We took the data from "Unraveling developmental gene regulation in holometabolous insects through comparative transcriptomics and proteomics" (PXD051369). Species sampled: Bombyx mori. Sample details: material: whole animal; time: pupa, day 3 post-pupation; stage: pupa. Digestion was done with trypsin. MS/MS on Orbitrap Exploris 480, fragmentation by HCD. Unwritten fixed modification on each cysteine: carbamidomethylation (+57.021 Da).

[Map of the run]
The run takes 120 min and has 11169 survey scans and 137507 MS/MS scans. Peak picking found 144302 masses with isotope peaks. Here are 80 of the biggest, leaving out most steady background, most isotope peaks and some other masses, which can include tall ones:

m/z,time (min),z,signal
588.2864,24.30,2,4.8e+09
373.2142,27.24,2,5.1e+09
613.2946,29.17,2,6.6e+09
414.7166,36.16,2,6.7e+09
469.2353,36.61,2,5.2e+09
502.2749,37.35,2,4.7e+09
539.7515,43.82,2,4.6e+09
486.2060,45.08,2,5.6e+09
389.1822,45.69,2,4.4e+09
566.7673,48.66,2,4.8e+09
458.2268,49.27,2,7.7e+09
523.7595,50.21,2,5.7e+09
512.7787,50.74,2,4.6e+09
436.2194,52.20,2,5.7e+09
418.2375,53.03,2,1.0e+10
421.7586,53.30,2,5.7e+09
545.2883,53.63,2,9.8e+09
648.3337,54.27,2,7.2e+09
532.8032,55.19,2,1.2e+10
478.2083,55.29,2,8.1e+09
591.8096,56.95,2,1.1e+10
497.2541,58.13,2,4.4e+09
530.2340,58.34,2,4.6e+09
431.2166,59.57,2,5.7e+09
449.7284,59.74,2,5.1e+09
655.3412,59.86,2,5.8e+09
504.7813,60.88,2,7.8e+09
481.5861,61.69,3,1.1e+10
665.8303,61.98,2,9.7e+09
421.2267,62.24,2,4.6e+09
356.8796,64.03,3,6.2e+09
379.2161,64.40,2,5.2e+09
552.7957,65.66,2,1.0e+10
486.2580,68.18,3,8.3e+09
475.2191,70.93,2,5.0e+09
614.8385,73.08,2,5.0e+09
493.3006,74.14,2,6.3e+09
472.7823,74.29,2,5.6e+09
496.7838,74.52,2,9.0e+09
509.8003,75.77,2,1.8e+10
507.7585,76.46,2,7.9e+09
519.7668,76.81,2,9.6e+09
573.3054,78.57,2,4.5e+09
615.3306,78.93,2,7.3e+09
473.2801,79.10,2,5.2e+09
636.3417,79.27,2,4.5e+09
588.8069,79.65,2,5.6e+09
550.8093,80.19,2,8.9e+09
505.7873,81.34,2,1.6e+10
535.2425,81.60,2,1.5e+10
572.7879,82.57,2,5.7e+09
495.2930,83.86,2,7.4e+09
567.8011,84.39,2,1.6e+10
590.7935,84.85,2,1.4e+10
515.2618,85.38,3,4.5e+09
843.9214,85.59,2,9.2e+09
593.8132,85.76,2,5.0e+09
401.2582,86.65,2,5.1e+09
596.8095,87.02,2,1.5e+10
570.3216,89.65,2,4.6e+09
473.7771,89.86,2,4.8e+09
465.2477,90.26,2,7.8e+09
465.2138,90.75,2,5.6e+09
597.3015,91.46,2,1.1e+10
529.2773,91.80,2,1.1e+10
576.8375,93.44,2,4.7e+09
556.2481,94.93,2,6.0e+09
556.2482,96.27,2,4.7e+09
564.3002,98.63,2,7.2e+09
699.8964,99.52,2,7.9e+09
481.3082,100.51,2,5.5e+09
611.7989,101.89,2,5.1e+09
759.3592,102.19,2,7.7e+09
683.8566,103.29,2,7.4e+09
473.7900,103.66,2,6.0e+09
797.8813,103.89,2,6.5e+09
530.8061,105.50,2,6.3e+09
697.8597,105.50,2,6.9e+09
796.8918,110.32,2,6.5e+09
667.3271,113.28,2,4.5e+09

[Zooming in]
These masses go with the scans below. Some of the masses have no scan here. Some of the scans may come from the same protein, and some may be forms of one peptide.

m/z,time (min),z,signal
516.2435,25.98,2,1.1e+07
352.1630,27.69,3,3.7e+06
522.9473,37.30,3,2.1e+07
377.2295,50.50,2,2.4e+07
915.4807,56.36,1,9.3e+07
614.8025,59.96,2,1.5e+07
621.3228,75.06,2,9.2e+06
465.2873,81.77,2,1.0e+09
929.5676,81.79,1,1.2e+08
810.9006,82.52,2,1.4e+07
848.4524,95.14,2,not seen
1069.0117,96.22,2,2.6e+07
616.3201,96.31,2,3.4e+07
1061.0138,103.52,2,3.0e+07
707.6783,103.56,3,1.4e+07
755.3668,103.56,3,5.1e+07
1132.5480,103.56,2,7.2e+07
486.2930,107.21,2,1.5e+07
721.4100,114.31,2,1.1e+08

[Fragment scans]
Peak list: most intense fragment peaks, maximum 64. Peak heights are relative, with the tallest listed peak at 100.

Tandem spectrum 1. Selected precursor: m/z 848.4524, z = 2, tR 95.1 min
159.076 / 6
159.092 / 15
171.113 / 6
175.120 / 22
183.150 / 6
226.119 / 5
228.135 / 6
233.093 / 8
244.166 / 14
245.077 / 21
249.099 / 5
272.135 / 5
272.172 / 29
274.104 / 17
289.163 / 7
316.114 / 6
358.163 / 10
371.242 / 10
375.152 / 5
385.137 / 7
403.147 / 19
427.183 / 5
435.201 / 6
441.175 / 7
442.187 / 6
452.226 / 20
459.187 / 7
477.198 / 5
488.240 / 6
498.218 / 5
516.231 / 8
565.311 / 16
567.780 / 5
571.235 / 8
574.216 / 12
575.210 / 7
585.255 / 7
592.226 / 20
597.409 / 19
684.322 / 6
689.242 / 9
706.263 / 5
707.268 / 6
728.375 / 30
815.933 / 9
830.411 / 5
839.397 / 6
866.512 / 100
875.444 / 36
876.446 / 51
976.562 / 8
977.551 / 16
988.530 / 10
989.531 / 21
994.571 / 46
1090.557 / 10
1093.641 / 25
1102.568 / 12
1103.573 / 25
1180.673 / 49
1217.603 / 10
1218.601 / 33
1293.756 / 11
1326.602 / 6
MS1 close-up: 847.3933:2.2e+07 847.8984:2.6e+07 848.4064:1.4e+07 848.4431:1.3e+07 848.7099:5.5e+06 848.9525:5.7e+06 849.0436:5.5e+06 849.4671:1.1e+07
Assignment: SADELSVQPGDLIVPR
Conf.: very strong
Protein: Intersectin-1 (A0A8R2HQQ2)
Fragment assignments:
159.076 / 6 (b2)
159.092 / 15 (n/a)
171.113 / 6 (n/a)
175.120 / 22 (y1)
183.150 / 6 (n/a)
226.119 / 5 (internal-QP)
228.135 / 6 (internal-VQ)
233.093 / 8 (n/a)
244.166 / 14 (n/a)
245.077 / 21 (internal-DE)
249.099 / 5 (n/a)
272.135 / 5 (n/a)
272.172 / 29 (y2)
274.104 / 17 (b3)
289.163 / 7 (n/a)
316.114 / 6 (internal-ADE)
358.163 / 10 (internal-DEL)
371.242 / 10 (y3)
375.152 / 5 (a4)
385.137 / 7 (b4-H2O)
403.147 / 19 (b4)
427.183 / 5 (n/a)
435.201 / 6 (n/a)
441.175 / 7 (n/a)
442.187 / 6 (n/a)
452.226 / 20 (n/a)
459.187 / 7 (n/a)
477.198 / 5 (n/a)
488.240 / 6 (a5)
498.218 / 5 (b5-H2O)
516.231 / 8 (b5)
565.311 / 16 (n/a)
567.780 / 5 (n/a)
571.235 / 8 (n/a)
574.216 / 12 (n/a)
575.210 / 7 (n/a)
585.255 / 7 (b6-H2O)
592.226 / 20 (n/a)
597.409 / 19 (y5)
684.322 / 6 (b7-H2O)
689.242 / 9 (n/a)
706.263 / 5 (n/a)
707.268 / 6 (n/a)
728.375 / 30 (n/a)
815.933 / 9 (n/a)
830.411 / 5 (n/a)
839.397 / 6 (n/a)
866.512 / 100 (y8)
875.444 / 36 (n/a)
876.446 / 51 (n/a)
976.562 / 8 (y9-H2O)
977.551 / 16 (y9-NH3)
988.530 / 10 (n/a)
989.531 / 21 (n/a)
994.571 / 46 (y9)
1090.557 / 10 (n/a)
1093.641 / 25 (y10)
1102.568 / 12 (n/a)
1103.573 / 25 (n/a)
1180.673 / 49 (y11)
1217.603 / 10 (n/a)
1218.601 / 33 (n/a)
1293.756 / 11 (y12)
1326.602 / 6 (n/a)

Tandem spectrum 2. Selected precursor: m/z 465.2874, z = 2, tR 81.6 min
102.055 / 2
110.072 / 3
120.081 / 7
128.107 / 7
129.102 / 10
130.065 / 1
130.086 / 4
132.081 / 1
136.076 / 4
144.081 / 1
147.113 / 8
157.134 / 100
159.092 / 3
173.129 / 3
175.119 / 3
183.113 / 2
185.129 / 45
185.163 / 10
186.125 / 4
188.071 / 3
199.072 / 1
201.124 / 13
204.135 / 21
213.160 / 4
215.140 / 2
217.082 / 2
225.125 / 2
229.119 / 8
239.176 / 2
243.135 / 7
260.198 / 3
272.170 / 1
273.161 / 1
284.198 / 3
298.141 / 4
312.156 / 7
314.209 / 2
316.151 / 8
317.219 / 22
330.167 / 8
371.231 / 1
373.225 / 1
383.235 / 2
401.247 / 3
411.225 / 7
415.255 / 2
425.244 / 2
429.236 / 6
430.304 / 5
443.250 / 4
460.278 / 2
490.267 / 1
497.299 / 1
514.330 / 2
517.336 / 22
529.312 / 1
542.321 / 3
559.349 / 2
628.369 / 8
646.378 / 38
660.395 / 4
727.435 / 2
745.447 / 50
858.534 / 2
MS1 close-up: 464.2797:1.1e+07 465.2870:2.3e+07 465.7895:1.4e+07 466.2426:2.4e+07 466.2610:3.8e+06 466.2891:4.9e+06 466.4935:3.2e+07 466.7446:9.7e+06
Assignment: ALVESLLGK
Conf.: very strong
Protein: V-type proton ATPase subunit E (732990, Q1HPS9)
Fragment assignments:
102.055 / 2 (immonium E)
110.072 / 3 (n/a)
120.081 / 7 (n/a)
128.107 / 7 (n/a)
129.102 / 10 (y1-H2O)
130.065 / 1 (n/a)
130.086 / 4 (y1-NH3)
132.081 / 1 (n/a)
136.076 / 4 (n/a)
144.081 / 1 (n/a)
147.113 / 8 (y1)
157.134 / 100 (a2)
159.092 / 3 (n/a)
173.129 / 3 (internal-SL-CO)
175.119 / 3 (n/a)
183.113 / 2 (internal-SL-H2O)
185.129 / 45 (b2)
185.163 / 10 (internal-LV-CO)
186.125 / 4 (y2-H2O)
188.071 / 3 (n/a)
199.072 / 1 (internal-ES-H2O)
201.124 / 13 (internal-SL)
204.135 / 21 (y2)
213.160 / 4 (internal-LV)
215.140 / 2 (n/a)
217.082 / 2 (internal-ES)
225.125 / 2 (n/a)
229.119 / 8 (internal-VE)
239.176 / 2 (n/a)
243.135 / 7 (n/a)
260.198 / 3 (n/a)
272.170 / 1 (n/a)
273.161 / 1 (n/a)
284.198 / 3 (b3)
298.141 / 4 (internal-VES-H2O)
312.156 / 7 (internal-ESL-H2O)
314.209 / 2 (internal-SLL)
316.151 / 8 (internal-VES)
317.219 / 22 (y3)
330.167 / 8 (internal-ESL)
371.231 / 1 (internal-SLLG)
373.225 / 1 (y7(2+))
383.235 / 2 (n/a)
401.247 / 3 (n/a)
411.225 / 7 (n/a)
415.255 / 2 (n/a)
425.244 / 2 (n/a)
429.236 / 6 (internal-LVES)
430.304 / 5 (y4)
443.250 / 4 (internal-ESLL)
460.278 / 2 (n/a)
490.267 / 1 (n/a)
497.299 / 1 (n/a)
514.330 / 2 (n/a)
517.336 / 22 (y5)
529.312 / 1 (n/a)
542.321 / 3 (n/a)
559.349 / 2 (n/a)
628.369 / 8 (y6-H2O)
646.378 / 38 (y6)
660.395 / 4 (n/a)
727.435 / 2 (y7-H2O)
745.447 / 50 (y7)
858.534 / 2 (y8)

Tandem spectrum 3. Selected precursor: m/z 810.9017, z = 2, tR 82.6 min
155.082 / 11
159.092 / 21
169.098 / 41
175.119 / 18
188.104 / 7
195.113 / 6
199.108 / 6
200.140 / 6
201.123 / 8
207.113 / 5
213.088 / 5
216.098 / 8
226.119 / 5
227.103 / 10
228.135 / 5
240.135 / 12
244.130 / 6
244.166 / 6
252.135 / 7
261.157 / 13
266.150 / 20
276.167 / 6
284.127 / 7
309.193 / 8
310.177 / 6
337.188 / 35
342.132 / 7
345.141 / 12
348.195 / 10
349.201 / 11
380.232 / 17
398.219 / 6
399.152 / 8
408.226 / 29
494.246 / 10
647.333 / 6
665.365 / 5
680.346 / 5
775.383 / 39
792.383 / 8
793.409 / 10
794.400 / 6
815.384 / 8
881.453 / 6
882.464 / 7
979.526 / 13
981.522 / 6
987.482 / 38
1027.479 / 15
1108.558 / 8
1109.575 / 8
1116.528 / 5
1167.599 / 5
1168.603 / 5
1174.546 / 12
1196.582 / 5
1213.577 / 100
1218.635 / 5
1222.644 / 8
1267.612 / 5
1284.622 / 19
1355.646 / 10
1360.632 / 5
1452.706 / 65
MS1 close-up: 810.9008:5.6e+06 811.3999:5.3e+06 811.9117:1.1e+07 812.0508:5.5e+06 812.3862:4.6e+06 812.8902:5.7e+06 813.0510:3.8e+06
Assignment: APPAAPEPGWAWGSAR
Conf.: very strong
Protein: Intersectin-1 (A0A8R2HQQ2)
Fragment assignments:
155.082 / 11 (internal-PG)
159.092 / 21 (immonium W)
169.098 / 41 (b2)
175.119 / 18 (y1)
188.104 / 7 (n/a)
195.113 / 6 (internal-PP)
199.108 / 6 (internal-PE-CO)
200.140 / 6 (n/a)
201.123 / 8 (n/a)
207.113 / 5 (n/a)
213.088 / 5 (n/a)
216.098 / 8 (internal-GSA)
226.119 / 5 (n/a)
227.103 / 10 (internal-PE)
228.135 / 5 (n/a)
240.135 / 12 (internal-PAA)
244.130 / 6 (n/a)
244.166 / 6 (n/a)
252.135 / 7 (n/a)
261.157 / 13 (n/a)
266.150 / 20 (b3)
276.167 / 6 (n/a)
284.127 / 7 (internal-EPG)
309.193 / 8 (a4)
310.177 / 6 (n/a)
337.188 / 35 (b4)
342.132 / 7 (n/a)
345.141 / 12 (n/a)
348.195 / 10 (n/a)
349.201 / 11 (n/a)
380.232 / 17 (a5)
398.219 / 6 (n/a)
399.152 / 8 (n/a)
408.226 / 29 (b5)
494.246 / 10 (y9(2+))
647.333 / 6 (y6)
665.365 / 5 (n/a)
680.346 / 5 (n/a)
775.383 / 39 (y15(2+))
792.383 / 8 (n/a)
793.409 / 10 (n/a)
794.400 / 6 (n/a)
815.384 / 8 (n/a)
881.453 / 6 (n/a)
882.464 / 7 (n/a)
979.526 / 13 (n/a)
981.522 / 6 (n/a)
987.482 / 38 (y9)
1027.479 / 15 (n/a)
1108.558 / 8 (n/a)
1109.575 / 8 (n/a)
1116.528 / 5 (y10)
1167.599 / 5 (n/a)
1168.603 / 5 (n/a)
1174.546 / 12 (n/a)
1196.582 / 5 (n/a)
1213.577 / 100 (y11)
1218.635 / 5 (n/a)
1222.644 / 8 (n/a)
1267.612 / 5 (n/a)
1284.622 / 19 (y12)
1355.646 / 10 (y13)
1360.632 / 5 (n/a)
1452.706 / 65 (y14)

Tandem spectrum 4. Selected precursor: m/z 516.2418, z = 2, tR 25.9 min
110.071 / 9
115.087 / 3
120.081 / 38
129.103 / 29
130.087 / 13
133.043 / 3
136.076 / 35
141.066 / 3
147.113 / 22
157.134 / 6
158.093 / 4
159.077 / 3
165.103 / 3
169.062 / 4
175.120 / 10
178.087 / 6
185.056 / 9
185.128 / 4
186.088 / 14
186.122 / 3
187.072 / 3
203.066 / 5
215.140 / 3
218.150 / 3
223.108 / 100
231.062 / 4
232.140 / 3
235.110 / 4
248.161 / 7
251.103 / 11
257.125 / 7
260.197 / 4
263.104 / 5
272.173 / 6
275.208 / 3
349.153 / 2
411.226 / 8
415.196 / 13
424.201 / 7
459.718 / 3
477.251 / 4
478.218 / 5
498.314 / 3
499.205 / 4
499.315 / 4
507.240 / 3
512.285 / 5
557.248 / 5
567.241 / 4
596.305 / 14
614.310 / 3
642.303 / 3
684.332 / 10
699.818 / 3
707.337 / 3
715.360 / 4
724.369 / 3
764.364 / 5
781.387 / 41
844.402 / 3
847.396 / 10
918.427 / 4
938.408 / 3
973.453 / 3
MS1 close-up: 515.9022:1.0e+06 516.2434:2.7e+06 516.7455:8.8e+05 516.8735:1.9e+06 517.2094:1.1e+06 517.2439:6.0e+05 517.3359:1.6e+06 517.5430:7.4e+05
Assignment: SYGQGQYTK
Conf.: very strong
Protein: 26S proteasome regulatory subunit 7 (101744256, A0A8R1WIX3)
Fragment assignments:
110.071 / 9 (n/a)
115.087 / 3 (n/a)
120.081 / 38 (n/a)
129.103 / 29 (y1-H2O)
130.087 / 13 (y1-NH3)
133.043 / 3 (n/a)
136.076 / 35 (immonium Y)
141.066 / 3 (n/a)
147.113 / 22 (y1)
157.134 / 6 (n/a)
158.093 / 4 (internal-GQ-CO)
159.077 / 3 (n/a)
165.103 / 3 (n/a)
169.062 / 4 (n/a)
175.120 / 10 (n/a)
178.087 / 6 (n/a)
185.056 / 9 (n/a)
185.128 / 4 (n/a)
186.088 / 14 (internal-GQ)
186.122 / 3 (n/a)
187.072 / 3 (n/a)
203.066 / 5 (n/a)
215.140 / 3 (n/a)
218.150 / 3 (n/a)
223.108 / 100 (a2)
231.062 / 4 (n/a)
232.140 / 3 (n/a)
235.110 / 4 (n/a)
248.161 / 7 (y2)
251.103 / 11 (b2)
257.125 / 7 (n/a)
260.197 / 4 (n/a)
263.104 / 5 (n/a)
272.173 / 6 (n/a)
275.208 / 3 (n/a)
349.153 / 2 (internal-YGQ)
411.226 / 8 (y3)
415.196 / 13 (n/a)
424.201 / 7 (n/a)
459.718 / 3 (n/a)
477.251 / 4 (n/a)
478.218 / 5 (n/a)
498.314 / 3 (n/a)
499.205 / 4 (n/a)
499.315 / 4 (n/a)
507.240 / 3 (precursor-H2O(2+))
512.285 / 5 (n/a)
557.248 / 5 (n/a)
567.241 / 4 (n/a)
596.305 / 14 (y5)
614.310 / 3 (n/a)
642.303 / 3 (n/a)
684.332 / 10 (n/a)
699.818 / 3 (n/a)
707.337 / 3 (y6-NH3)
715.360 / 4 (n/a)
724.369 / 3 (y6)
764.364 / 5 (y7-NH3)
781.387 / 41 (y7)
844.402 / 3 (n/a)
847.396 / 10 (n/a)
918.427 / 4 (n/a)
938.408 / 3 (n/a)
973.453 / 3 (n/a)
Further peaks fit a co-eluting peptide: DDNACEETHACVK (3+), giving 231.062: b2 | 477.251: y4 | 614.310: y5 | 715.360: y6 | 844.402: y7

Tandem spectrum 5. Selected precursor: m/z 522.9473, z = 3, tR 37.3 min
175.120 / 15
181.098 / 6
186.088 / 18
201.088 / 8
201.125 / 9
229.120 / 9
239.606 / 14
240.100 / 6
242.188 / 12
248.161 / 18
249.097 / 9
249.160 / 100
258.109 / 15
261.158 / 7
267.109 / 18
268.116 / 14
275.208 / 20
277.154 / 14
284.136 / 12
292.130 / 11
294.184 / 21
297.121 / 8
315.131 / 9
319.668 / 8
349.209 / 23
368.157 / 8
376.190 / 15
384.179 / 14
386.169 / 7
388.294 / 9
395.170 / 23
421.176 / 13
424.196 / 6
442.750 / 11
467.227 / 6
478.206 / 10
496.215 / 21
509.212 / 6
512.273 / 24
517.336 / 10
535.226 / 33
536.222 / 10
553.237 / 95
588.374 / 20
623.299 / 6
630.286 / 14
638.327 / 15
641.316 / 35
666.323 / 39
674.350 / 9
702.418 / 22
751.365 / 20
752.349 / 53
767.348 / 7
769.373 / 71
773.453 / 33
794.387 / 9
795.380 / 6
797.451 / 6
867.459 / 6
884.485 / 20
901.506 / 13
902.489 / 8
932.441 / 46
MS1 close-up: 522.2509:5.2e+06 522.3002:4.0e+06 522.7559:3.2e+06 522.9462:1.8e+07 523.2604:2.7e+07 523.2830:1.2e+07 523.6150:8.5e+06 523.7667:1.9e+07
Assignment: [Acetyl]-SHQTGIQANAELKK
Conf.: very strong
Protein: Twinfilin (101740059, A0A8R2AQZ4)
Fragment assignments:
175.120 / 15 (n/a)
181.098 / 6 (n/a)
186.088 / 18 (n/a)
201.088 / 8 (n/a)
201.125 / 9 (n/a)
229.120 / 9 (n/a)
239.606 / 14 (b4-H2O(2+))
240.100 / 6 (b4-NH3(2+))
242.188 / 12 (n/a)
248.161 / 18 (n/a)
249.097 / 9 (b2-H2O)
249.160 / 100 (n/a)
258.109 / 15 (n/a)
261.158 / 7 (n/a)
267.109 / 18 (b2)
268.116 / 14 (b5-H2O(2+))
275.208 / 20 (y2)
277.154 / 14 (n/a)
284.136 / 12 (n/a)
292.130 / 11 (n/a)
294.184 / 21 (n/a)
297.121 / 8 (internal-NAE-H2O)
315.131 / 9 (internal-NAE)
319.668 / 8 (n/a)
349.209 / 23 (n/a)
368.157 / 8 (n/a)
376.190 / 15 (n/a)
384.179 / 14 (n/a)
386.169 / 7 (internal-ANAE)
388.294 / 9 (y3)
395.170 / 23 (b3)
421.176 / 13 (n/a)
424.196 / 6 (internal-HQTG)
442.750 / 11 (y8-NH3(2+))
467.227 / 6 (n/a)
478.206 / 10 (b4-H2O)
496.215 / 21 (b4)
509.212 / 6 (n/a)
512.273 / 24 (n/a)
517.336 / 10 (y4)
535.226 / 33 (b5-H2O)
536.222 / 10 (n/a)
553.237 / 95 (b5)
588.374 / 20 (y5)
623.299 / 6 (n/a)
630.286 / 14 (n/a)
638.327 / 15 (a6)
641.316 / 35 (n/a)
666.323 / 39 (b6)
674.350 / 9 (n/a)
702.418 / 22 (y6)
751.365 / 20 (n/a)
752.349 / 53 (n/a)
767.348 / 7 (n/a)
769.373 / 71 (n/a)
773.453 / 33 (y7)
794.387 / 9 (b7)
795.380 / 6 (n/a)
797.451 / 6 (n/a)
867.459 / 6 (n/a)
884.485 / 20 (y8-NH3)
901.506 / 13 (y8)
902.489 / 8 (n/a)
932.441 / 46 (n/a)
Further peaks fit a co-eluting peptide: LYQEYTTK (2+), giving 248.161: y2 | 277.154: b2 | 349.209: y3 | 512.273: y4 | 641.316: y5 | 769.373: y6 | 932.441: y7

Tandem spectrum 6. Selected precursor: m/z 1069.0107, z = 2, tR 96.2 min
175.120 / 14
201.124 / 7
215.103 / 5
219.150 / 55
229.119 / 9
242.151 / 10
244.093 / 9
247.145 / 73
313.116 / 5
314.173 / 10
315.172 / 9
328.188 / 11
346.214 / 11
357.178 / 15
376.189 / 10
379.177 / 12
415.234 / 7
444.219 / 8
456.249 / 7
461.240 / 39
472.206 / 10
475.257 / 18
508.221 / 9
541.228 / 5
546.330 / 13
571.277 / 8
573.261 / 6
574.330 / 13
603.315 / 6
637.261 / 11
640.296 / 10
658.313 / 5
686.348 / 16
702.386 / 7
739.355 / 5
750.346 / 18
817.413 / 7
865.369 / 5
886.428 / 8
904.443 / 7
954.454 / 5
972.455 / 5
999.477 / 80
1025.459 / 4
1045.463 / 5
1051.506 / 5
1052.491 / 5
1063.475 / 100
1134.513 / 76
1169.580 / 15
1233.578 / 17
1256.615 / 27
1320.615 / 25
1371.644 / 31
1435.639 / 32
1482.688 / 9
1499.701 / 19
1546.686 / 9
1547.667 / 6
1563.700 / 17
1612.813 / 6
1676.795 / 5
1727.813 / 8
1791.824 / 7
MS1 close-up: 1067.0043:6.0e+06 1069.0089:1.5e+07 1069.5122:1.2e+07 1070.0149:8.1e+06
Assignment: FVVDLQDSVAPTDIEEGM[Oxidation]R
Conf.: very strong
Protein: 26S proteasome regulatory subunit 7 (101744256, A0A8R1WIX3)
Fragment assignments:
175.120 / 14 (y1)
201.124 / 7 (internal-DL-CO)
215.103 / 5 (internal-VD)
219.150 / 55 (a2)
229.119 / 9 (internal-DL)
242.151 / 10 (internal-LQ)
244.093 / 9 (internal-QD)
247.145 / 73 (b2)
313.116 / 5 (n/a)
314.173 / 10 (internal-VVD)
315.172 / 9 (n/a)
328.188 / 11 (internal-VDL)
346.214 / 11 (b3)
357.178 / 15 (internal-DLQ)
376.189 / 10 (n/a)
379.177 / 12 (y3)
415.234 / 7 (n/a)
444.219 / 8 (y4-CH4SO)
456.249 / 7 (internal-VDLQ)
461.240 / 39 (b4)
472.206 / 10 (internal-DLQD)
475.257 / 18 (n/a)
508.221 / 9 (y4)
541.228 / 5 (n/a)
546.330 / 13 (a5)
571.277 / 8 (n/a)
573.261 / 6 (y5-CH4SO)
574.330 / 13 (b5)
603.315 / 6 (n/a)
637.261 / 11 (y5)
640.296 / 10 (n/a)
658.313 / 5 (n/a)
686.348 / 16 (y6-CH4SO)
702.386 / 7 (b6)
739.355 / 5 (n/a)
750.346 / 18 (y6)
817.413 / 7 (b7)
865.369 / 5 (y7)
886.428 / 8 (b8-H2O)
904.443 / 7 (b8)
954.454 / 5 (n/a)
972.455 / 5 (n/a)
999.477 / 80 (y9-CH4SO)
1025.459 / 4 (n/a)
1045.463 / 5 (y9-H2O)
1051.506 / 5 (n/a)
1052.491 / 5 (n/a)
1063.475 / 100 (y9)
1134.513 / 76 (y10)
1169.580 / 15 (y11-CH4SO)
1233.578 / 17 (y11)
1256.615 / 27 (y12-CH4SO)
1320.615 / 25 (y12)
1371.644 / 31 (y13-CH4SO)
1435.639 / 32 (y13)
1482.688 / 9 (n/a)
1499.701 / 19 (y14-CH4SO)
1546.686 / 9 (y14-NH3)
1547.667 / 6 (n/a)
1563.700 / 17 (y14)
1612.813 / 6 (n/a)
1676.795 / 5 (y15)
1727.813 / 8 (y16-CH4SO)
1791.824 / 7 (y16)

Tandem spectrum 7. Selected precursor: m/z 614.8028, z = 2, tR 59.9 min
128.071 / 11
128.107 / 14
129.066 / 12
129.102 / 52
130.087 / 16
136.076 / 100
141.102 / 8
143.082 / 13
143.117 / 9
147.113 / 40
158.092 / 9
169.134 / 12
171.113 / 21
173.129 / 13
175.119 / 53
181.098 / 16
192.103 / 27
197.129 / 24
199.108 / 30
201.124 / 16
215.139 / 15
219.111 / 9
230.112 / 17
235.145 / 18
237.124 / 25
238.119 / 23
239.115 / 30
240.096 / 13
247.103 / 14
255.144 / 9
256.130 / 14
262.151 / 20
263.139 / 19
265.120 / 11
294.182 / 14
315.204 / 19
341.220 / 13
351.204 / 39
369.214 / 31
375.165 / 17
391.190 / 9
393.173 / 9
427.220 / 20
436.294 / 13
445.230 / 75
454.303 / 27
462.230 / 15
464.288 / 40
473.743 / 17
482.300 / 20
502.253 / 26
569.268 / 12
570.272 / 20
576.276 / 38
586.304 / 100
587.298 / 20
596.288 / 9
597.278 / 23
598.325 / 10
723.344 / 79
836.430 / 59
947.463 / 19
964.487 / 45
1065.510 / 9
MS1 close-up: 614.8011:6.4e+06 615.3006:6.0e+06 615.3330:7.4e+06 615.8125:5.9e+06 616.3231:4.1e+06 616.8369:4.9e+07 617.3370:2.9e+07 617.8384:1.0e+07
Assignment: YTQLFNATDR
Conf.: very strong
Protein: Intersectin-1 (A0A8R2HQQ2)
Fragment assignments:
128.071 / 11 (n/a)
128.107 / 14 (n/a)
129.066 / 12 (n/a)
129.102 / 52 (n/a)
130.087 / 16 (n/a)
136.076 / 100 (immonium Y)
141.102 / 8 (n/a)
143.082 / 13 (n/a)
143.117 / 9 (n/a)
147.113 / 40 (n/a)
158.092 / 9 (y1-NH3)
169.134 / 12 (n/a)
171.113 / 21 (n/a)
173.129 / 13 (n/a)
175.119 / 53 (y1)
181.098 / 16 (n/a)
192.103 / 27 (n/a)
197.129 / 24 (n/a)
199.108 / 30 (n/a)
201.124 / 16 (n/a)
215.139 / 15 (n/a)
219.111 / 9 (n/a)
230.112 / 17 (n/a)
235.145 / 18 (n/a)
237.124 / 25 (a2)
238.119 / 23 (n/a)
239.115 / 30 (n/a)
240.096 / 13 (n/a)
247.103 / 14 (n/a)
255.144 / 9 (n/a)
256.130 / 14 (n/a)
262.151 / 20 (n/a)
263.139 / 19 (n/a)
265.120 / 11 (b2)
294.182 / 14 (n/a)
315.204 / 19 (n/a)
341.220 / 13 (n/a)
351.204 / 39 (n/a)
369.214 / 31 (n/a)
375.165 / 17 (b3-H2O)
391.190 / 9 (y3)
393.173 / 9 (n/a)
427.220 / 20 (n/a)
436.294 / 13 (n/a)
445.230 / 75 (n/a)
454.303 / 27 (n/a)
462.230 / 15 (y4)
464.288 / 40 (n/a)
473.743 / 17 (y8-H2O(2+))
482.300 / 20 (n/a)
502.253 / 26 (n/a)
569.268 / 12 (n/a)
570.272 / 20 (n/a)
576.276 / 38 (y5)
586.304 / 100 (n/a)
587.298 / 20 (n/a)
596.288 / 9 (n/a)
597.278 / 23 (n/a)
598.325 / 10 (n/a)
723.344 / 79 (y6)
836.430 / 59 (y7)
947.463 / 19 (y8-NH3)
964.487 / 45 (y8)
1065.510 / 9 (n/a)

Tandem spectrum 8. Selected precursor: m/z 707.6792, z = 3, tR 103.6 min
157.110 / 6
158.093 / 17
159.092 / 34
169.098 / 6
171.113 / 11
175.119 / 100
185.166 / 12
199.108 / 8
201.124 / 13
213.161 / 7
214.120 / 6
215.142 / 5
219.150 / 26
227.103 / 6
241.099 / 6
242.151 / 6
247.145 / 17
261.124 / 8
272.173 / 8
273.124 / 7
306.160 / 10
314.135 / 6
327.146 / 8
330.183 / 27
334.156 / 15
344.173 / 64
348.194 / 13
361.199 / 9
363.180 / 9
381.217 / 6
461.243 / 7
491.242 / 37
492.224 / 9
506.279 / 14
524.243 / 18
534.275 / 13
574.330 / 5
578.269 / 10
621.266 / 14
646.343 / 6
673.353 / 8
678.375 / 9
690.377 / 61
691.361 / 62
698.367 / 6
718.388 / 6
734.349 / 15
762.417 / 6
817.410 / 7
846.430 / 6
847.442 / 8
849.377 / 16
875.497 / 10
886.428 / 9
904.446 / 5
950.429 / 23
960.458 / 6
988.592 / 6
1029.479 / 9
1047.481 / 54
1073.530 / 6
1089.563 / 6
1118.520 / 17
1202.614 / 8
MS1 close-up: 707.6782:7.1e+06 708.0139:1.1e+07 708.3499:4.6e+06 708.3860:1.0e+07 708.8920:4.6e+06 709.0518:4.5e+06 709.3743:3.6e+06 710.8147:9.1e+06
Against scan 6, the neutral mass is about 15.99 Da lighter. Shared peaks include scan 6's b2, b4, b5, b7, b8 and y1. Shifted by that mass: scan 6's y3 to 363.180, y4 to 492.224, y5 to 621.266, y6 to 734.349, y7 to 849.377.
Assignment: FVVDLQDSVAPTDIEEGMR
Conf.: very strong
Protein: 26S proteasome regulatory subunit 7 (101744256, A0A8R1WIX3)
Fragment assignments:
157.110 / 6 (y1-H2O)
158.093 / 17 (y1-NH3)
159.092 / 34 (n/a)
169.098 / 6 (n/a)
171.113 / 11 (n/a)
175.119 / 100 (y1)
185.166 / 12 (n/a)
199.108 / 8 (n/a)
201.124 / 13 (n/a)
213.161 / 7 (n/a)
214.120 / 6 (n/a)
215.142 / 5 (n/a)
219.150 / 26 (a2)
227.103 / 6 (n/a)
241.099 / 6 (n/a)
242.151 / 6 (n/a)
247.145 / 17 (b2)
261.124 / 8 (n/a)
272.173 / 8 (n/a)
273.124 / 7 (n/a)
306.160 / 10 (y2)
314.135 / 6 (internal-PTD)
327.146 / 8 (n/a)
330.183 / 27 (n/a)
334.156 / 15 (n/a)
344.173 / 64 (n/a)
348.194 / 13 (n/a)
361.199 / 9 (n/a)
363.180 / 9 (y3)
381.217 / 6 (n/a)
461.243 / 7 (b4)
491.242 / 37 (n/a)
492.224 / 9 (y4)
506.279 / 14 (n/a)
524.243 / 18 (y9(2+))
534.275 / 13 (n/a)
574.330 / 5 (b5)
578.269 / 10 (n/a)
621.266 / 14 (y5)
646.343 / 6 (n/a)
673.353 / 8 (n/a)
678.375 / 9 (n/a)
690.377 / 61 (n/a)
691.361 / 62 (n/a)
698.367 / 6 (n/a)
718.388 / 6 (n/a)
734.349 / 15 (y6)
762.417 / 6 (n/a)
817.410 / 7 (b7)
846.430 / 6 (n/a)
847.442 / 8 (n/a)
849.377 / 16 (y7)
875.497 / 10 (n/a)
886.428 / 9 (b8-H2O)
904.446 / 5 (b8)
950.429 / 23 (y8)
960.458 / 6 (n/a)
988.592 / 6 (n/a)
1029.479 / 9 (y9-H2O)
1047.481 / 54 (y9)
1073.530 / 6 (n/a)
1089.563 / 6 (n/a)
1118.520 / 17 (y10)
1202.614 / 8 (n/a)

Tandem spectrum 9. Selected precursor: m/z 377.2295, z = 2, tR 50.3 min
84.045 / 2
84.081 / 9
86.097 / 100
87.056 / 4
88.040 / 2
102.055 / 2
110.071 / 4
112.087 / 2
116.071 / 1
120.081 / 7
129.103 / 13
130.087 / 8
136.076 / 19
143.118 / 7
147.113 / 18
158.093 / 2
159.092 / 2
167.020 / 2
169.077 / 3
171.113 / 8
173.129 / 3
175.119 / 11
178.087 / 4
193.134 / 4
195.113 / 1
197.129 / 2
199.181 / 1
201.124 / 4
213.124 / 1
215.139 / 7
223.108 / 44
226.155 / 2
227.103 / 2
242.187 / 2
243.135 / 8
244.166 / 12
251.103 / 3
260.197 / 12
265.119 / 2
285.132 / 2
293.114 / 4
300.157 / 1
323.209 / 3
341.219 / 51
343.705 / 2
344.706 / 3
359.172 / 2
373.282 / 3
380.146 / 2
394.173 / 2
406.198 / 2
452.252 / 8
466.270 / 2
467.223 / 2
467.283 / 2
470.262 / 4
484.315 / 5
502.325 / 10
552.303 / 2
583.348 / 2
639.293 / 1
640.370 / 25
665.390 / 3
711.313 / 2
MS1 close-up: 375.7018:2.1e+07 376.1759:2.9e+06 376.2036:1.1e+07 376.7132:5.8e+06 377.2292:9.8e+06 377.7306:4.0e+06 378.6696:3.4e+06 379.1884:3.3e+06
Assignment: LGIEPPK
Conf.: very strong
Protein: 26S proteasome regulatory subunit 7 (101744256, A0A8R1WIX3)
Fragment assignments:
84.045 / 2 (immonium E-H2O)
84.081 / 9 (immonium K-NH3)
86.097 / 100 (immonium L/I)
87.056 / 4 (n/a)
88.040 / 2 (n/a)
102.055 / 2 (immonium E)
110.071 / 4 (n/a)
112.087 / 2 (n/a)
116.071 / 1 (n/a)
120.081 / 7 (n/a)
129.103 / 13 (y1-H2O)
130.087 / 8 (y1-NH3)
136.076 / 19 (n/a)
143.118 / 7 (a2)
147.113 / 18 (y1)
158.093 / 2 (n/a)
159.092 / 2 (n/a)
167.020 / 2 (n/a)
169.077 / 3 (n/a)
171.113 / 8 (b2)
173.129 / 3 (n/a)
175.119 / 11 (n/a)
178.087 / 4 (n/a)
193.134 / 4 (n/a)
195.113 / 1 (internal-PP)
197.129 / 2 (n/a)
199.181 / 1 (n/a)
201.124 / 4 (n/a)
213.124 / 1 (n/a)
215.139 / 7 (internal-IE-CO)
223.108 / 44 (n/a)
226.155 / 2 (y2-H2O)
227.103 / 2 (internal-EP)
242.187 / 2 (n/a)
243.135 / 8 (internal-IE)
244.166 / 12 (y2)
251.103 / 3 (n/a)
260.197 / 12 (n/a)
265.119 / 2 (n/a)
285.132 / 2 (n/a)
293.114 / 4 (n/a)
300.157 / 1 (internal-GIE)
323.209 / 3 (y3-H2O)
341.219 / 51 (y3)
343.705 / 2 (n/a)
344.706 / 3 (n/a)
359.172 / 2 (n/a)
373.282 / 3 (n/a)
380.146 / 2 (n/a)
394.173 / 2 (n/a)
406.198 / 2 (n/a)
452.252 / 8 (y4-H2O)
466.270 / 2 (n/a)
467.223 / 2 (n/a)
467.283 / 2 (n/a)
470.262 / 4 (y4)
484.315 / 5 (n/a)
502.325 / 10 (n/a)
552.303 / 2 (n/a)
583.348 / 2 (y5)
639.293 / 1 (n/a)
640.370 / 25 (y6)
665.390 / 3 (n/a)
711.313 / 2 (n/a)

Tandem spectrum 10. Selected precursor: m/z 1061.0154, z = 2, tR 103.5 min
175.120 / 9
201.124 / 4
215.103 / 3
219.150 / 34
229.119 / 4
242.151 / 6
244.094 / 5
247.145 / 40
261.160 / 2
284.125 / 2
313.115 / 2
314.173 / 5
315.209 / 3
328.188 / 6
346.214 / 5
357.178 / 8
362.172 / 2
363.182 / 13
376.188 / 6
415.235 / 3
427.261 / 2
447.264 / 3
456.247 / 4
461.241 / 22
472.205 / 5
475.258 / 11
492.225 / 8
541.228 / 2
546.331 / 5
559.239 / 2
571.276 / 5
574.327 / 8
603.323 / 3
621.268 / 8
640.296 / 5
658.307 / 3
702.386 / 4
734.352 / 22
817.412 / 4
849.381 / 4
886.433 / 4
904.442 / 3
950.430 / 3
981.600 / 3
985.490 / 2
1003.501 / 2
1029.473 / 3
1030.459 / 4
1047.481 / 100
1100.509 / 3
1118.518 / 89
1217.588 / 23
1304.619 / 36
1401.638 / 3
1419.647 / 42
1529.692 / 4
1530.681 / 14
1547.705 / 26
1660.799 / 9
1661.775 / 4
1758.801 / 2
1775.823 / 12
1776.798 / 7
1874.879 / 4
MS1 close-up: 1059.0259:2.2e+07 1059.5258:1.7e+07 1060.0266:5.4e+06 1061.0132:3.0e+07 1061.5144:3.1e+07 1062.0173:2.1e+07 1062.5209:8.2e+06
Same neutral mass as scan 8, at another charge and at about the same time. The peaks in common include scan 8's y3, y4, y5, y6, y7, y8, y9 and y10.
Assignment: FVVDLQDSVAPTDIEEGMR
Conf.: very strong
Protein: 26S proteasome regulatory subunit 7 (101744256, A0A8R1WIX3)
Fragment assignments:
175.120 / 9 (y1)
201.124 / 4 (internal-DL-CO)
215.103 / 3 (internal-VD)
219.150 / 34 (a2)
229.119 / 4 (internal-DL)
242.151 / 6 (internal-LQ)
244.094 / 5 (internal-QD)
247.145 / 40 (b2)
261.160 / 2 (n/a)
284.125 / 2 (n/a)
313.115 / 2 (n/a)
314.173 / 5 (internal-VVD)
315.209 / 3 (n/a)
328.188 / 6 (internal-VDL)
346.214 / 5 (b3)
357.178 / 8 (internal-DLQ)
362.172 / 2 (n/a)
363.182 / 13 (y3)
376.188 / 6 (n/a)
415.235 / 3 (n/a)
427.261 / 2 (n/a)
447.264 / 3 (n/a)
456.247 / 4 (internal-VDLQ)
461.241 / 22 (b4)
472.205 / 5 (internal-DLQD)
475.258 / 11 (n/a)
492.225 / 8 (y4)
541.228 / 2 (n/a)
546.331 / 5 (a5)
559.239 / 2 (n/a)
571.276 / 5 (n/a)
574.327 / 8 (b5)
603.323 / 3 (n/a)
621.268 / 8 (y5)
640.296 / 5 (n/a)
658.307 / 3 (n/a)
702.386 / 4 (b6)
734.352 / 22 (y6)
817.412 / 4 (b7)
849.381 / 4 (y7)
886.433 / 4 (b8-H2O)
904.442 / 3 (b8)
950.430 / 3 (y8)
981.600 / 3 (n/a)
985.490 / 2 (n/a)
1003.501 / 2 (n/a)
1029.473 / 3 (y9-H2O)
1030.459 / 4 (y9-NH3)
1047.481 / 100 (y9)
1100.509 / 3 (y10-H2O)
1118.518 / 89 (y10)
1217.588 / 23 (y11)
1304.619 / 36 (y12)
1401.638 / 3 (y13-H2O)
1419.647 / 42 (y13)
1529.692 / 4 (y14-H2O)
1530.681 / 14 (y14-NH3)
1547.705 / 26 (y14)
1660.799 / 9 (y15)
1661.775 / 4 (n/a)
1758.801 / 2 (y16-NH3)
1775.823 / 12 (y16)
1776.798 / 7 (n/a)
1874.879 / 4 (y17)

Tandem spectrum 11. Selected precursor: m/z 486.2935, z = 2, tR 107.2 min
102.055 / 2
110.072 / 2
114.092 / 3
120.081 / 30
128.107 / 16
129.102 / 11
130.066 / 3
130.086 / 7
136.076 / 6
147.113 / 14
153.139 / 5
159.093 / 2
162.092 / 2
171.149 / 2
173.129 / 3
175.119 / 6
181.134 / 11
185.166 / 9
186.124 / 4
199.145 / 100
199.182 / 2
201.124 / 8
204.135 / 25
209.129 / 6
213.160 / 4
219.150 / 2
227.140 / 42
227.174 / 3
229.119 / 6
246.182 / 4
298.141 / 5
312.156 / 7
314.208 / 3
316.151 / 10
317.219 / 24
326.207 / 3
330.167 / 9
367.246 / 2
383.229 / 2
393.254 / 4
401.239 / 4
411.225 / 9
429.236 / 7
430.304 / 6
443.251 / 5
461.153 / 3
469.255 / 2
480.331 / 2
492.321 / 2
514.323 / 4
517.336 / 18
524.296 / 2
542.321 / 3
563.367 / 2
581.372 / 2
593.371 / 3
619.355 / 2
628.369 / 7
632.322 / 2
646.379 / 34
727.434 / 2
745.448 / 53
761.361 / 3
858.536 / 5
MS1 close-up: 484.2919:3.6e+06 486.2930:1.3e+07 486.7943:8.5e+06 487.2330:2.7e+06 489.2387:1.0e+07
Compared with scan 2, this peptide measures about 42.01 Da heavier. Shared peaks include scan 2's y1, y2, y3, y4, y5, y6, y7 and y8. Moved by the same mass: scan 2's b2 to 227.140, b3 to 326.207.
Assignment: [Acetyl]-ALVESLLGK
Conf.: moderate
Protein: V-type proton ATPase subunit E (732990, Q1HPS9), if the peptide is right
Fragment assignments:
102.055 / 2 (immonium E)
110.072 / 2 (n/a)
114.092 / 3 (n/a)
120.081 / 30 (n/a)
128.107 / 16 (n/a)
129.102 / 11 (y1-H2O)
130.066 / 3 (n/a)
130.086 / 7 (y1-NH3)
136.076 / 6 (n/a)
147.113 / 14 (y1)
153.139 / 5 (n/a)
159.093 / 2 (n/a)
162.092 / 2 (n/a)
171.149 / 2 (n/a)
173.129 / 3 (internal-SL-CO)
175.119 / 6 (n/a)
181.134 / 11 (n/a)
185.166 / 9 (internal-LV-CO)
186.124 / 4 (y2-H2O)
199.145 / 100 (a2)
199.182 / 2 (internal-LL-CO)
201.124 / 8 (internal-SL)
204.135 / 25 (y2)
209.129 / 6 (b2-H2O)
213.160 / 4 (internal-LV)
219.150 / 2 (n/a)
227.140 / 42 (b2)
227.174 / 3 (internal-LL)
229.119 / 6 (internal-VE)
246.182 / 4 (n/a)
298.141 / 5 (internal-VES-H2O)
312.156 / 7 (internal-ESL-H2O)
314.208 / 3 (internal-SLL)
316.151 / 10 (internal-VES)
317.219 / 24 (y3)
326.207 / 3 (b3)
330.167 / 9 (internal-ESL)
367.246 / 2 (n/a)
383.229 / 2 (n/a)
393.254 / 4 (n/a)
401.239 / 4 (n/a)
411.225 / 9 (n/a)
429.236 / 7 (internal-LVES)
430.304 / 6 (y4)
443.251 / 5 (internal-ESLL)
461.153 / 3 (n/a)
469.255 / 2 (n/a)
480.331 / 2 (n/a)
492.321 / 2 (n/a)
514.323 / 4 (n/a)
517.336 / 18 (y5)
524.296 / 2 (n/a)
542.321 / 3 (n/a)
563.367 / 2 (n/a)
581.372 / 2 (n/a)
593.371 / 3 (n/a)
619.355 / 2 (n/a)
628.369 / 7 (y6-H2O)
632.322 / 2 (n/a)
646.379 / 34 (y6)
727.434 / 2 (y7-H2O)
745.448 / 53 (y7)
761.361 / 3 (n/a)
858.536 / 5 (y8)

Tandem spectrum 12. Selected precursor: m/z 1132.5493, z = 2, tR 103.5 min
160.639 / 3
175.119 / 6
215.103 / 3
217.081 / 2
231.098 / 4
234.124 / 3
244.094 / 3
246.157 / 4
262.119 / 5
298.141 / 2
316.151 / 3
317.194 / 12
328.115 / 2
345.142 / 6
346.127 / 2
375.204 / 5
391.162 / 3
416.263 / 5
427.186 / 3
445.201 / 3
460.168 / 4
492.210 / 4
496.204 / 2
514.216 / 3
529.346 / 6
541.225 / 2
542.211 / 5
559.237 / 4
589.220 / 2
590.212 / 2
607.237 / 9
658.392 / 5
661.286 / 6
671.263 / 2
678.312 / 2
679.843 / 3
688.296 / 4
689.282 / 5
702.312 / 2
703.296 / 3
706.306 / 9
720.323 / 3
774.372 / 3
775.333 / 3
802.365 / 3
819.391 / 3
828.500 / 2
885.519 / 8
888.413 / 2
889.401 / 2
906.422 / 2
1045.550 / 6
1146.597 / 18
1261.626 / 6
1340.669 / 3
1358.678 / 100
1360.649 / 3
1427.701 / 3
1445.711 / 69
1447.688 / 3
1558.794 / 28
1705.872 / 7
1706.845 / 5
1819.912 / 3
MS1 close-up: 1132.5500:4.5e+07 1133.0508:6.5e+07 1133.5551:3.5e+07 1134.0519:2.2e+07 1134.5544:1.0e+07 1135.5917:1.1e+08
Assignment: VDTENFLSPDTCGGIELVAAR
Conf.: very strong
Protein: V-type proton ATPase subunit E (732990, Q1HPS9)
Fragment assignments:
160.639 / 3 (n/a)
175.119 / 6 (y1)
215.103 / 3 (b2)
217.081 / 2 (internal-DT)
231.098 / 4 (internal-TE)
234.124 / 3 (internal-NF-CO)
244.094 / 3 (internal-EN)
246.157 / 4 (y2)
262.119 / 5 (internal-NF)
298.141 / 2 (b3-H2O)
316.151 / 3 (b3)
317.194 / 12 (y3)
328.115 / 2 (internal-DTE-H2O)
345.142 / 6 (internal-TEN)
346.127 / 2 (internal-DTE)
375.204 / 5 (internal-NFL)
391.162 / 3 (internal-ENF)
416.263 / 5 (y4)
427.186 / 3 (b4-H2O)
445.201 / 3 (n/a)
460.168 / 4 (internal-DTEN)
492.210 / 4 (internal-TENF)
496.204 / 2 (n/a)
514.216 / 3 (n/a)
529.346 / 6 (y5)
541.225 / 2 (b5-H2O)
542.211 / 5 (b5-NH3)
559.237 / 4 (b5)
589.220 / 2 (n/a)
590.212 / 2 (n/a)
607.237 / 9 (n/a)
658.392 / 5 (y6)
661.286 / 6 (n/a)
671.263 / 2 (n/a)
678.312 / 2 (a6)
679.843 / 3 (y13(2+))
688.296 / 4 (b6-H2O)
689.282 / 5 (b6-NH3)
702.312 / 2 (n/a)
703.296 / 3 (n/a)
706.306 / 9 (b6)
720.323 / 3 (n/a)
774.372 / 3 (n/a)
775.333 / 3 (n/a)
802.365 / 3 (b7-NH3)
819.391 / 3 (b7)
828.500 / 2 (y8)
885.519 / 8 (y9)
888.413 / 2 (b8-H2O)
889.401 / 2 (b8-NH3)
906.422 / 2 (b8)
1045.550 / 6 (y10)
1146.597 / 18 (y11)
1261.626 / 6 (y12)
1340.669 / 3 (y13-H2O)
1358.678 / 100 (y13)
1360.649 / 3 (n/a)
1427.701 / 3 (y14-H2O)
1445.711 / 69 (y14)
1447.688 / 3 (n/a)
1558.794 / 28 (y15)
1705.872 / 7 (y16)
1706.845 / 5 (n/a)
1819.912 / 3 (y17)

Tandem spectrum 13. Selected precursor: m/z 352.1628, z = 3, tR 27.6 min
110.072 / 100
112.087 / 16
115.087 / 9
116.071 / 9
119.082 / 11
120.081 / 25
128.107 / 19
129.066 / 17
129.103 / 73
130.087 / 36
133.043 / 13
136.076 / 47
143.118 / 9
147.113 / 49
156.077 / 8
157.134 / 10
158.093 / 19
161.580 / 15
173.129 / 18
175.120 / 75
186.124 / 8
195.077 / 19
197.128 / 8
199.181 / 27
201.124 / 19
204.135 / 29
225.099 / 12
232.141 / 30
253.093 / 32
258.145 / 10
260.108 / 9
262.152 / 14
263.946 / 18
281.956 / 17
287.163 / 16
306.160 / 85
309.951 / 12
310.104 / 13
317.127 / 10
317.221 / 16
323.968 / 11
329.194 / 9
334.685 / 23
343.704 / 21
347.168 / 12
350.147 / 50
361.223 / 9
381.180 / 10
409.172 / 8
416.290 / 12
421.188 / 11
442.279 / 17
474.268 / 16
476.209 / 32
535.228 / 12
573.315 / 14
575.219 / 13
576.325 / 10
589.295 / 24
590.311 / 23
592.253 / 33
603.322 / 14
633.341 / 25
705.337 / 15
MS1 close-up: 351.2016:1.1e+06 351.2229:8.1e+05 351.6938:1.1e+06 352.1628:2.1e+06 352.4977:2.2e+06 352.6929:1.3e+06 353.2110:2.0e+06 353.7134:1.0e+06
Assignment: PDHLGNDMR
Conf.: very strong
Protein: 26S proteasome regulatory subunit 7 (101744256, A0A8R1WIX3)
Fragment assignments:
110.072 / 100 (immonium H)
112.087 / 16 (immonium R-NH3)
115.087 / 9 (n/a)
116.071 / 9 (n/a)
119.082 / 11 (n/a)
120.081 / 25 (n/a)
128.107 / 19 (n/a)
129.066 / 17 (n/a)
129.103 / 73 (n/a)
130.087 / 36 (n/a)
133.043 / 13 (n/a)
136.076 / 47 (n/a)
143.118 / 9 (n/a)
147.113 / 49 (n/a)
156.077 / 8 (n/a)
157.134 / 10 (n/a)
158.093 / 19 (y1-NH3)
161.580 / 15 (n/a)
173.129 / 18 (n/a)
175.120 / 75 (y1)
186.124 / 8 (n/a)
195.077 / 19 (b2-H2O)
197.128 / 8 (n/a)
199.181 / 27 (n/a)
201.124 / 19 (n/a)
204.135 / 29 (n/a)
225.099 / 12 (n/a)
232.141 / 30 (n/a)
253.093 / 32 (n/a)
258.145 / 10 (n/a)
260.108 / 9 (n/a)
262.152 / 14 (n/a)
263.946 / 18 (n/a)
281.956 / 17 (n/a)
287.163 / 16 (n/a)
306.160 / 85 (y2)
309.951 / 12 (n/a)
310.104 / 13 (n/a)
317.127 / 10 (n/a)
317.221 / 16 (n/a)
323.968 / 11 (n/a)
329.194 / 9 (n/a)
334.685 / 23 (n/a)
343.704 / 21 (n/a)
347.168 / 12 (n/a)
350.147 / 50 (b3)
361.223 / 9 (n/a)
381.180 / 10 (n/a)
409.172 / 8 (n/a)
416.290 / 12 (n/a)
421.188 / 11 (y3)
442.279 / 17 (n/a)
474.268 / 16 (n/a)
476.209 / 32 (n/a)
535.228 / 12 (y4)
573.315 / 14 (n/a)
575.219 / 13 (n/a)
576.325 / 10 (n/a)
589.295 / 24 (n/a)
590.311 / 23 (n/a)
592.253 / 33 (y5)
603.322 / 14 (n/a)
633.341 / 25 (n/a)
705.337 / 15 (y6)

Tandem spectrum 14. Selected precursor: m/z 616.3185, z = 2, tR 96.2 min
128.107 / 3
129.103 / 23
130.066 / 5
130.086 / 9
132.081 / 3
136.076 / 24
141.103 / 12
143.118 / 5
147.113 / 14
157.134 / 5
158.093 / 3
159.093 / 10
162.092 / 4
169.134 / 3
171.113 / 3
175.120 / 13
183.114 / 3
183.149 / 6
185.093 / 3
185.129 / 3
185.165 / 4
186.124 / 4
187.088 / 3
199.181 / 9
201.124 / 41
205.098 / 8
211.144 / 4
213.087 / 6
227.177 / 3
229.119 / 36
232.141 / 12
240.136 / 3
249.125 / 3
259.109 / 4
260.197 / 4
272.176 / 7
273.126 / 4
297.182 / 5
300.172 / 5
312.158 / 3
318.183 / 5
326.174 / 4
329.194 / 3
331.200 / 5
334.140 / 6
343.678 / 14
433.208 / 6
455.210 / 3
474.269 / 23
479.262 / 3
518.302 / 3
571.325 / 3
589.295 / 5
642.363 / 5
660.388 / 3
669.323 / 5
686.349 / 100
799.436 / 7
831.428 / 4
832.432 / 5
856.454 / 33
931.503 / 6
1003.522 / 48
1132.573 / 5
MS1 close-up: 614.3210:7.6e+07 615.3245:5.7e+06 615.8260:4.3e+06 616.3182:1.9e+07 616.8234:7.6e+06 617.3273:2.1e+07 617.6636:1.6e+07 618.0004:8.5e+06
Assignment: VEFGLPDLEGR
Conf.: very strong
Protein: 26S proteasome regulatory subunit 7 (101744256, A0A8R1WIX3)
Fragment assignments:
128.107 / 3 (n/a)
129.103 / 23 (n/a)
130.066 / 5 (n/a)
130.086 / 9 (n/a)
132.081 / 3 (n/a)
136.076 / 24 (n/a)
141.103 / 12 (n/a)
143.118 / 5 (internal-GL-CO)
147.113 / 14 (n/a)
157.134 / 5 (n/a)
158.093 / 3 (y1-NH3)
159.093 / 10 (n/a)
162.092 / 4 (n/a)
169.134 / 3 (n/a)
171.113 / 3 (internal-GL)
175.120 / 13 (y1)
183.114 / 3 (n/a)
183.149 / 6 (internal-LP-CO)
185.093 / 3 (internal-PD-CO)
185.129 / 3 (n/a)
185.165 / 4 (n/a)
186.124 / 4 (n/a)
187.088 / 3 (n/a)
199.181 / 9 (n/a)
201.124 / 41 (a2)
205.098 / 8 (internal-FG)
211.144 / 4 (internal-LP)
213.087 / 6 (internal-PD)
227.177 / 3 (n/a)
229.119 / 36 (b2)
232.141 / 12 (y2)
240.136 / 3 (n/a)
249.125 / 3 (n/a)
259.109 / 4 (n/a)
260.197 / 4 (n/a)
272.176 / 7 (n/a)
273.126 / 4 (n/a)
297.182 / 5 (n/a)
300.172 / 5 (n/a)
312.158 / 3 (n/a)
318.183 / 5 (internal-FGL)
326.174 / 4 (internal-LPD)
329.194 / 3 (n/a)
331.200 / 5 (n/a)
334.140 / 6 (internal-EFG)
343.678 / 14 (y6(2+))
433.208 / 6 (b4)
455.210 / 3 (n/a)
474.269 / 23 (y4)
479.262 / 3 (n/a)
518.302 / 3 (n/a)
571.325 / 3 (n/a)
589.295 / 5 (y5)
642.363 / 5 (n/a)
660.388 / 3 (n/a)
669.323 / 5 (y6-NH3)
686.349 / 100 (y6)
799.436 / 7 (y7)
831.428 / 4 (n/a)
832.432 / 5 (n/a)
856.454 / 33 (y8)
931.503 / 6 (n/a)
1003.522 / 48 (y9)
1132.573 / 5 (y10)

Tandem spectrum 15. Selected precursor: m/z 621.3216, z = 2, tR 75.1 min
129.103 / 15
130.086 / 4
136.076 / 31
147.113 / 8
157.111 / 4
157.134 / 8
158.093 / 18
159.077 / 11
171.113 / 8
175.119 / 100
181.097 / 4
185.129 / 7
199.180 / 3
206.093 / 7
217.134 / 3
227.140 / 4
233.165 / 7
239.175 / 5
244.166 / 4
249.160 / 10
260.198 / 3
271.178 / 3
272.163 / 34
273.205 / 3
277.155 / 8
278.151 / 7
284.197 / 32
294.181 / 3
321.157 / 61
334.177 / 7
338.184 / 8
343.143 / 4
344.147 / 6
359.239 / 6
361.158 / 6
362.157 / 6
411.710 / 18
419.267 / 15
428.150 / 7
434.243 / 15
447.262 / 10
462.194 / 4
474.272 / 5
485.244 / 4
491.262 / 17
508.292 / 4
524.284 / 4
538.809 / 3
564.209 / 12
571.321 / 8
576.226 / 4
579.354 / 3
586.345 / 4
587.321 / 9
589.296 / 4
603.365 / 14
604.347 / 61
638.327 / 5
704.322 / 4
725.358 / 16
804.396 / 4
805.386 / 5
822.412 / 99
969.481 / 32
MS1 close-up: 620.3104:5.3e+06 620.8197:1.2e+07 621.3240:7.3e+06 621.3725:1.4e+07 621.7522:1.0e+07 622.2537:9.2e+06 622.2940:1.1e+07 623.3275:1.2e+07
Assignment: TGIFPSNYVSR with an M+1 precursor
Conf.: very strong
Protein: Intersectin-1 (A0A8R2HQQ2)
Fragment assignments:
129.103 / 15 (n/a)
130.086 / 4 (n/a)
136.076 / 31 (immonium Y)
147.113 / 8 (n/a)
157.111 / 4 (n/a)
157.134 / 8 (n/a)
158.093 / 18 (y1-NH3)
159.077 / 11 (b2)
171.113 / 8 (internal-GI)
175.119 / 100 (y1)
181.097 / 4 (n/a)
185.129 / 7 (n/a)
199.180 / 3 (n/a)
206.093 / 7 (n/a)
217.134 / 3 (n/a)
227.140 / 4 (n/a)
233.165 / 7 (n/a)
239.175 / 5 (n/a)
244.166 / 4 (a3)
249.160 / 10 (n/a)
260.198 / 3 (n/a)
271.178 / 3 (n/a)
272.163 / 34 (b3)
273.205 / 3 (n/a)
277.155 / 8 (n/a)
278.151 / 7 (n/a)
284.197 / 32 (n/a)
294.181 / 3 (n/a)
321.157 / 61 (n/a)
334.177 / 7 (n/a)
338.184 / 8 (n/a)
343.143 / 4 (n/a)
344.147 / 6 (n/a)
359.239 / 6 (n/a)
361.158 / 6 (n/a)
362.157 / 6 (n/a)
411.710 / 18 (y7(2+))
419.267 / 15 (n/a)
428.150 / 7 (n/a)
434.243 / 15 (n/a)
447.262 / 10 (n/a)
462.194 / 4 (n/a)
474.272 / 5 (n/a)
485.244 / 4 (y8(2+))
491.262 / 17 (n/a)
508.292 / 4 (n/a)
524.284 / 4 (y4)
538.809 / 3 (n/a)
564.209 / 12 (n/a)
571.321 / 8 (n/a)
576.226 / 4 (n/a)
579.354 / 3 (n/a)
586.345 / 4 (n/a)
587.321 / 9 (n/a)
589.296 / 4 (n/a)
603.365 / 14 (n/a)
604.347 / 61 (n/a)
638.327 / 5 (y5)
704.322 / 4 (n/a)
725.358 / 16 (y6)
804.396 / 4 (y7-H2O)
805.386 / 5 (y7-NH3)
822.412 / 99 (y7)
969.481 / 32 (y8)

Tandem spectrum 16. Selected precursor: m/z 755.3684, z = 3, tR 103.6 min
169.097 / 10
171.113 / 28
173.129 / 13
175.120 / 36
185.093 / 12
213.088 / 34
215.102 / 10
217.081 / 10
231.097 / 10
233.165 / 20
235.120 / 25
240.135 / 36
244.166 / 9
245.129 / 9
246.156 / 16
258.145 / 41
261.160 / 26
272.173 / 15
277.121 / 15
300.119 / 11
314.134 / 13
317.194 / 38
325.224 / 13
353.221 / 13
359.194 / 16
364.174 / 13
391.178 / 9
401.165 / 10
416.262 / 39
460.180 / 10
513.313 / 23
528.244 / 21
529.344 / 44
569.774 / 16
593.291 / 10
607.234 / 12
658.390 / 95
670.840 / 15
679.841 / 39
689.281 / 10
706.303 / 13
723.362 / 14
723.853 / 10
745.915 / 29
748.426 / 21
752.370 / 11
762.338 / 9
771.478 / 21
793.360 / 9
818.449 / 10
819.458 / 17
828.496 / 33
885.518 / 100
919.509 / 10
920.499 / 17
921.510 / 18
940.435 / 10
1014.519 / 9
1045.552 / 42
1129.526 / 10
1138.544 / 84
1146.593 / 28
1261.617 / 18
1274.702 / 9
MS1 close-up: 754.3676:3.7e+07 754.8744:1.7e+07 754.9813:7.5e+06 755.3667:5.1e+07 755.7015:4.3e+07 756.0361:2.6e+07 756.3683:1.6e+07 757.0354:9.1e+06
The same neutral mass as scan 12, in a different charge state and at about the same time. The peaks in common include that scan's y5, y6, y8, y9, y10, y11, y12 and y13(2+).
Assignment: VDTENFLSPDTCGGIELVAAR
Conf.: very strong
Protein: V-type proton ATPase subunit E (732990, Q1HPS9)
Fragment assignments:
169.097 / 10 (n/a)
171.113 / 28 (n/a)
173.129 / 13 (n/a)
175.120 / 36 (y1)
185.093 / 12 (internal-SP)
213.088 / 34 (internal-PD)
215.102 / 10 (b2)
217.081 / 10 (internal-DT)
231.097 / 10 (internal-TE)
233.165 / 20 (internal-FL-CO)
235.120 / 25 (n/a)
240.135 / 36 (n/a)
244.166 / 9 (n/a)
245.129 / 9 (n/a)
246.156 / 16 (y2)
258.145 / 41 (n/a)
261.160 / 26 (internal-FL)
272.173 / 15 (n/a)
277.121 / 15 (n/a)
300.119 / 11 (internal-SPD)
314.134 / 13 (internal-PDT)
317.194 / 38 (y3)
325.224 / 13 (n/a)
353.221 / 13 (n/a)
359.194 / 16 (n/a)
364.174 / 13 (n/a)
391.178 / 9 (n/a)
401.165 / 10 (internal-SPDT)
416.262 / 39 (y4)
460.180 / 10 (n/a)
513.313 / 23 (n/a)
528.244 / 21 (n/a)
529.344 / 44 (y5)
569.774 / 16 (n/a)
593.291 / 10 (n/a)
607.234 / 12 (n/a)
658.390 / 95 (y6)
670.840 / 15 (y13-H2O(2+))
679.841 / 39 (y13(2+))
689.281 / 10 (b6-NH3)
706.303 / 13 (b6)
723.362 / 14 (y14(2+))
723.853 / 10 (n/a)
745.915 / 29 (n/a)
748.426 / 21 (n/a)
752.370 / 11 (n/a)
762.338 / 9 (n/a)
771.478 / 21 (y7)
793.360 / 9 (n/a)
818.449 / 10 (n/a)
819.458 / 17 (n/a)
828.496 / 33 (y8)
885.518 / 100 (y9)
919.509 / 10 (n/a)
920.499 / 17 (n/a)
921.510 / 18 (n/a)
940.435 / 10 (n/a)
1014.519 / 9 (n/a)
1045.552 / 42 (y10)
1129.526 / 10 (n/a)
1138.544 / 84 (n/a)
1146.593 / 28 (y11)
1261.617 / 18 (y12)
1274.702 / 9 (n/a)
Further peaks fit a co-eluting peptide: GLSIPTFAESFPDK (2+), giving 171.113: b2 | 258.145: b3 | 359.194: y3 | 593.291: y5 | 1138.544: y10

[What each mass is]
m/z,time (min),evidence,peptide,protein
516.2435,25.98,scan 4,SYGQGQYTK,26S proteasome regulatory subunit 7 (A0A8R1WIX3)
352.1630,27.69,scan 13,PDHLGNDMR,26S proteasome regulatory subunit 7 (A0A8R1WIX3)
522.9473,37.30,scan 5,[Acetyl]-SHQTGIQANAELKK,Twinfilin (A0A8R2AQZ4)
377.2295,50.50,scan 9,LGIEPPK,26S proteasome regulatory subunit 7 (A0A8R1WIX3)
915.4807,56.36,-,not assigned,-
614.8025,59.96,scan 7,YTQLFNATDR,Intersectin-1 (A0A8R2HQQ2)
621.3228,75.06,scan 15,TGIFPSNYVSR with an M+1 precursor,Intersectin-1 (A0A8R2HQQ2)
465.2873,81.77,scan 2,ALVESLLGK,V-type proton ATPase subunit E (Q1HPS9)
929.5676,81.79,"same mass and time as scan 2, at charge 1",ALVESLLGK,V-type proton ATPase subunit E (Q1HPS9)
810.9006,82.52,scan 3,APPAAPEPGWAWGSAR,Intersectin-1 (A0A8R2HQQ2)
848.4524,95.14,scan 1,SADELSVQPGDLIVPR,Intersectin-1 (A0A8R2HQQ2)
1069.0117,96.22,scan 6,FVVDLQDSVAPTDIEEGM[Oxidation]R,26S proteasome regulatory subunit 7 (A0A8R1WIX3)
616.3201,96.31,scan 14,VEFGLPDLEGR,26S proteasome regulatory subunit 7 (A0A8R1WIX3)
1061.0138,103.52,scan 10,FVVDLQDSVAPTDIEEGMR,26S proteasome regulatory subunit 7 (A0A8R1WIX3)
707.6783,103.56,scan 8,FVVDLQDSVAPTDIEEGMR,26S proteasome regulatory subunit 7 (A0A8R1WIX3)
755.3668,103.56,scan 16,VDTENFLSPDTCGGIELVAAR,V-type proton ATPase subunit E (Q1HPS9)
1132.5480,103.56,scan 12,VDTENFLSPDTCGGIELVAAR,V-type proton ATPase subunit E (Q1HPS9)
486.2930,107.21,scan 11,[Acetyl]-ALVESLLGK (uncertain),"V-type proton ATPase subunit E (Q1HPS9), if the peptide is right"
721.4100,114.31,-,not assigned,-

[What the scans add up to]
- Scans 1, 3, 7 and 15: 4 peptides of Intersectin-1 (A0A8R2HQQ2). These scans cover residues 365-374, 801-832 and 948-958 of its 1189 residues.
- Scans 2, 12 and 16: 2 peptides of V-type proton ATPase subunit E (732990, Q1HPS9). These scans cover residues 142-150 and 167-187 of its 226 residues. Scan 11 may belong here too.
- Scans 4, 6, 8, 9, 10, 13 and 14: 5 peptides of 26S proteasome regulatory subunit 7 (101744256, A0A8R1WIX3). These scans cover residues 2-10, 36-44, 122-140, 205-211 and 342-352 of its 434 residues.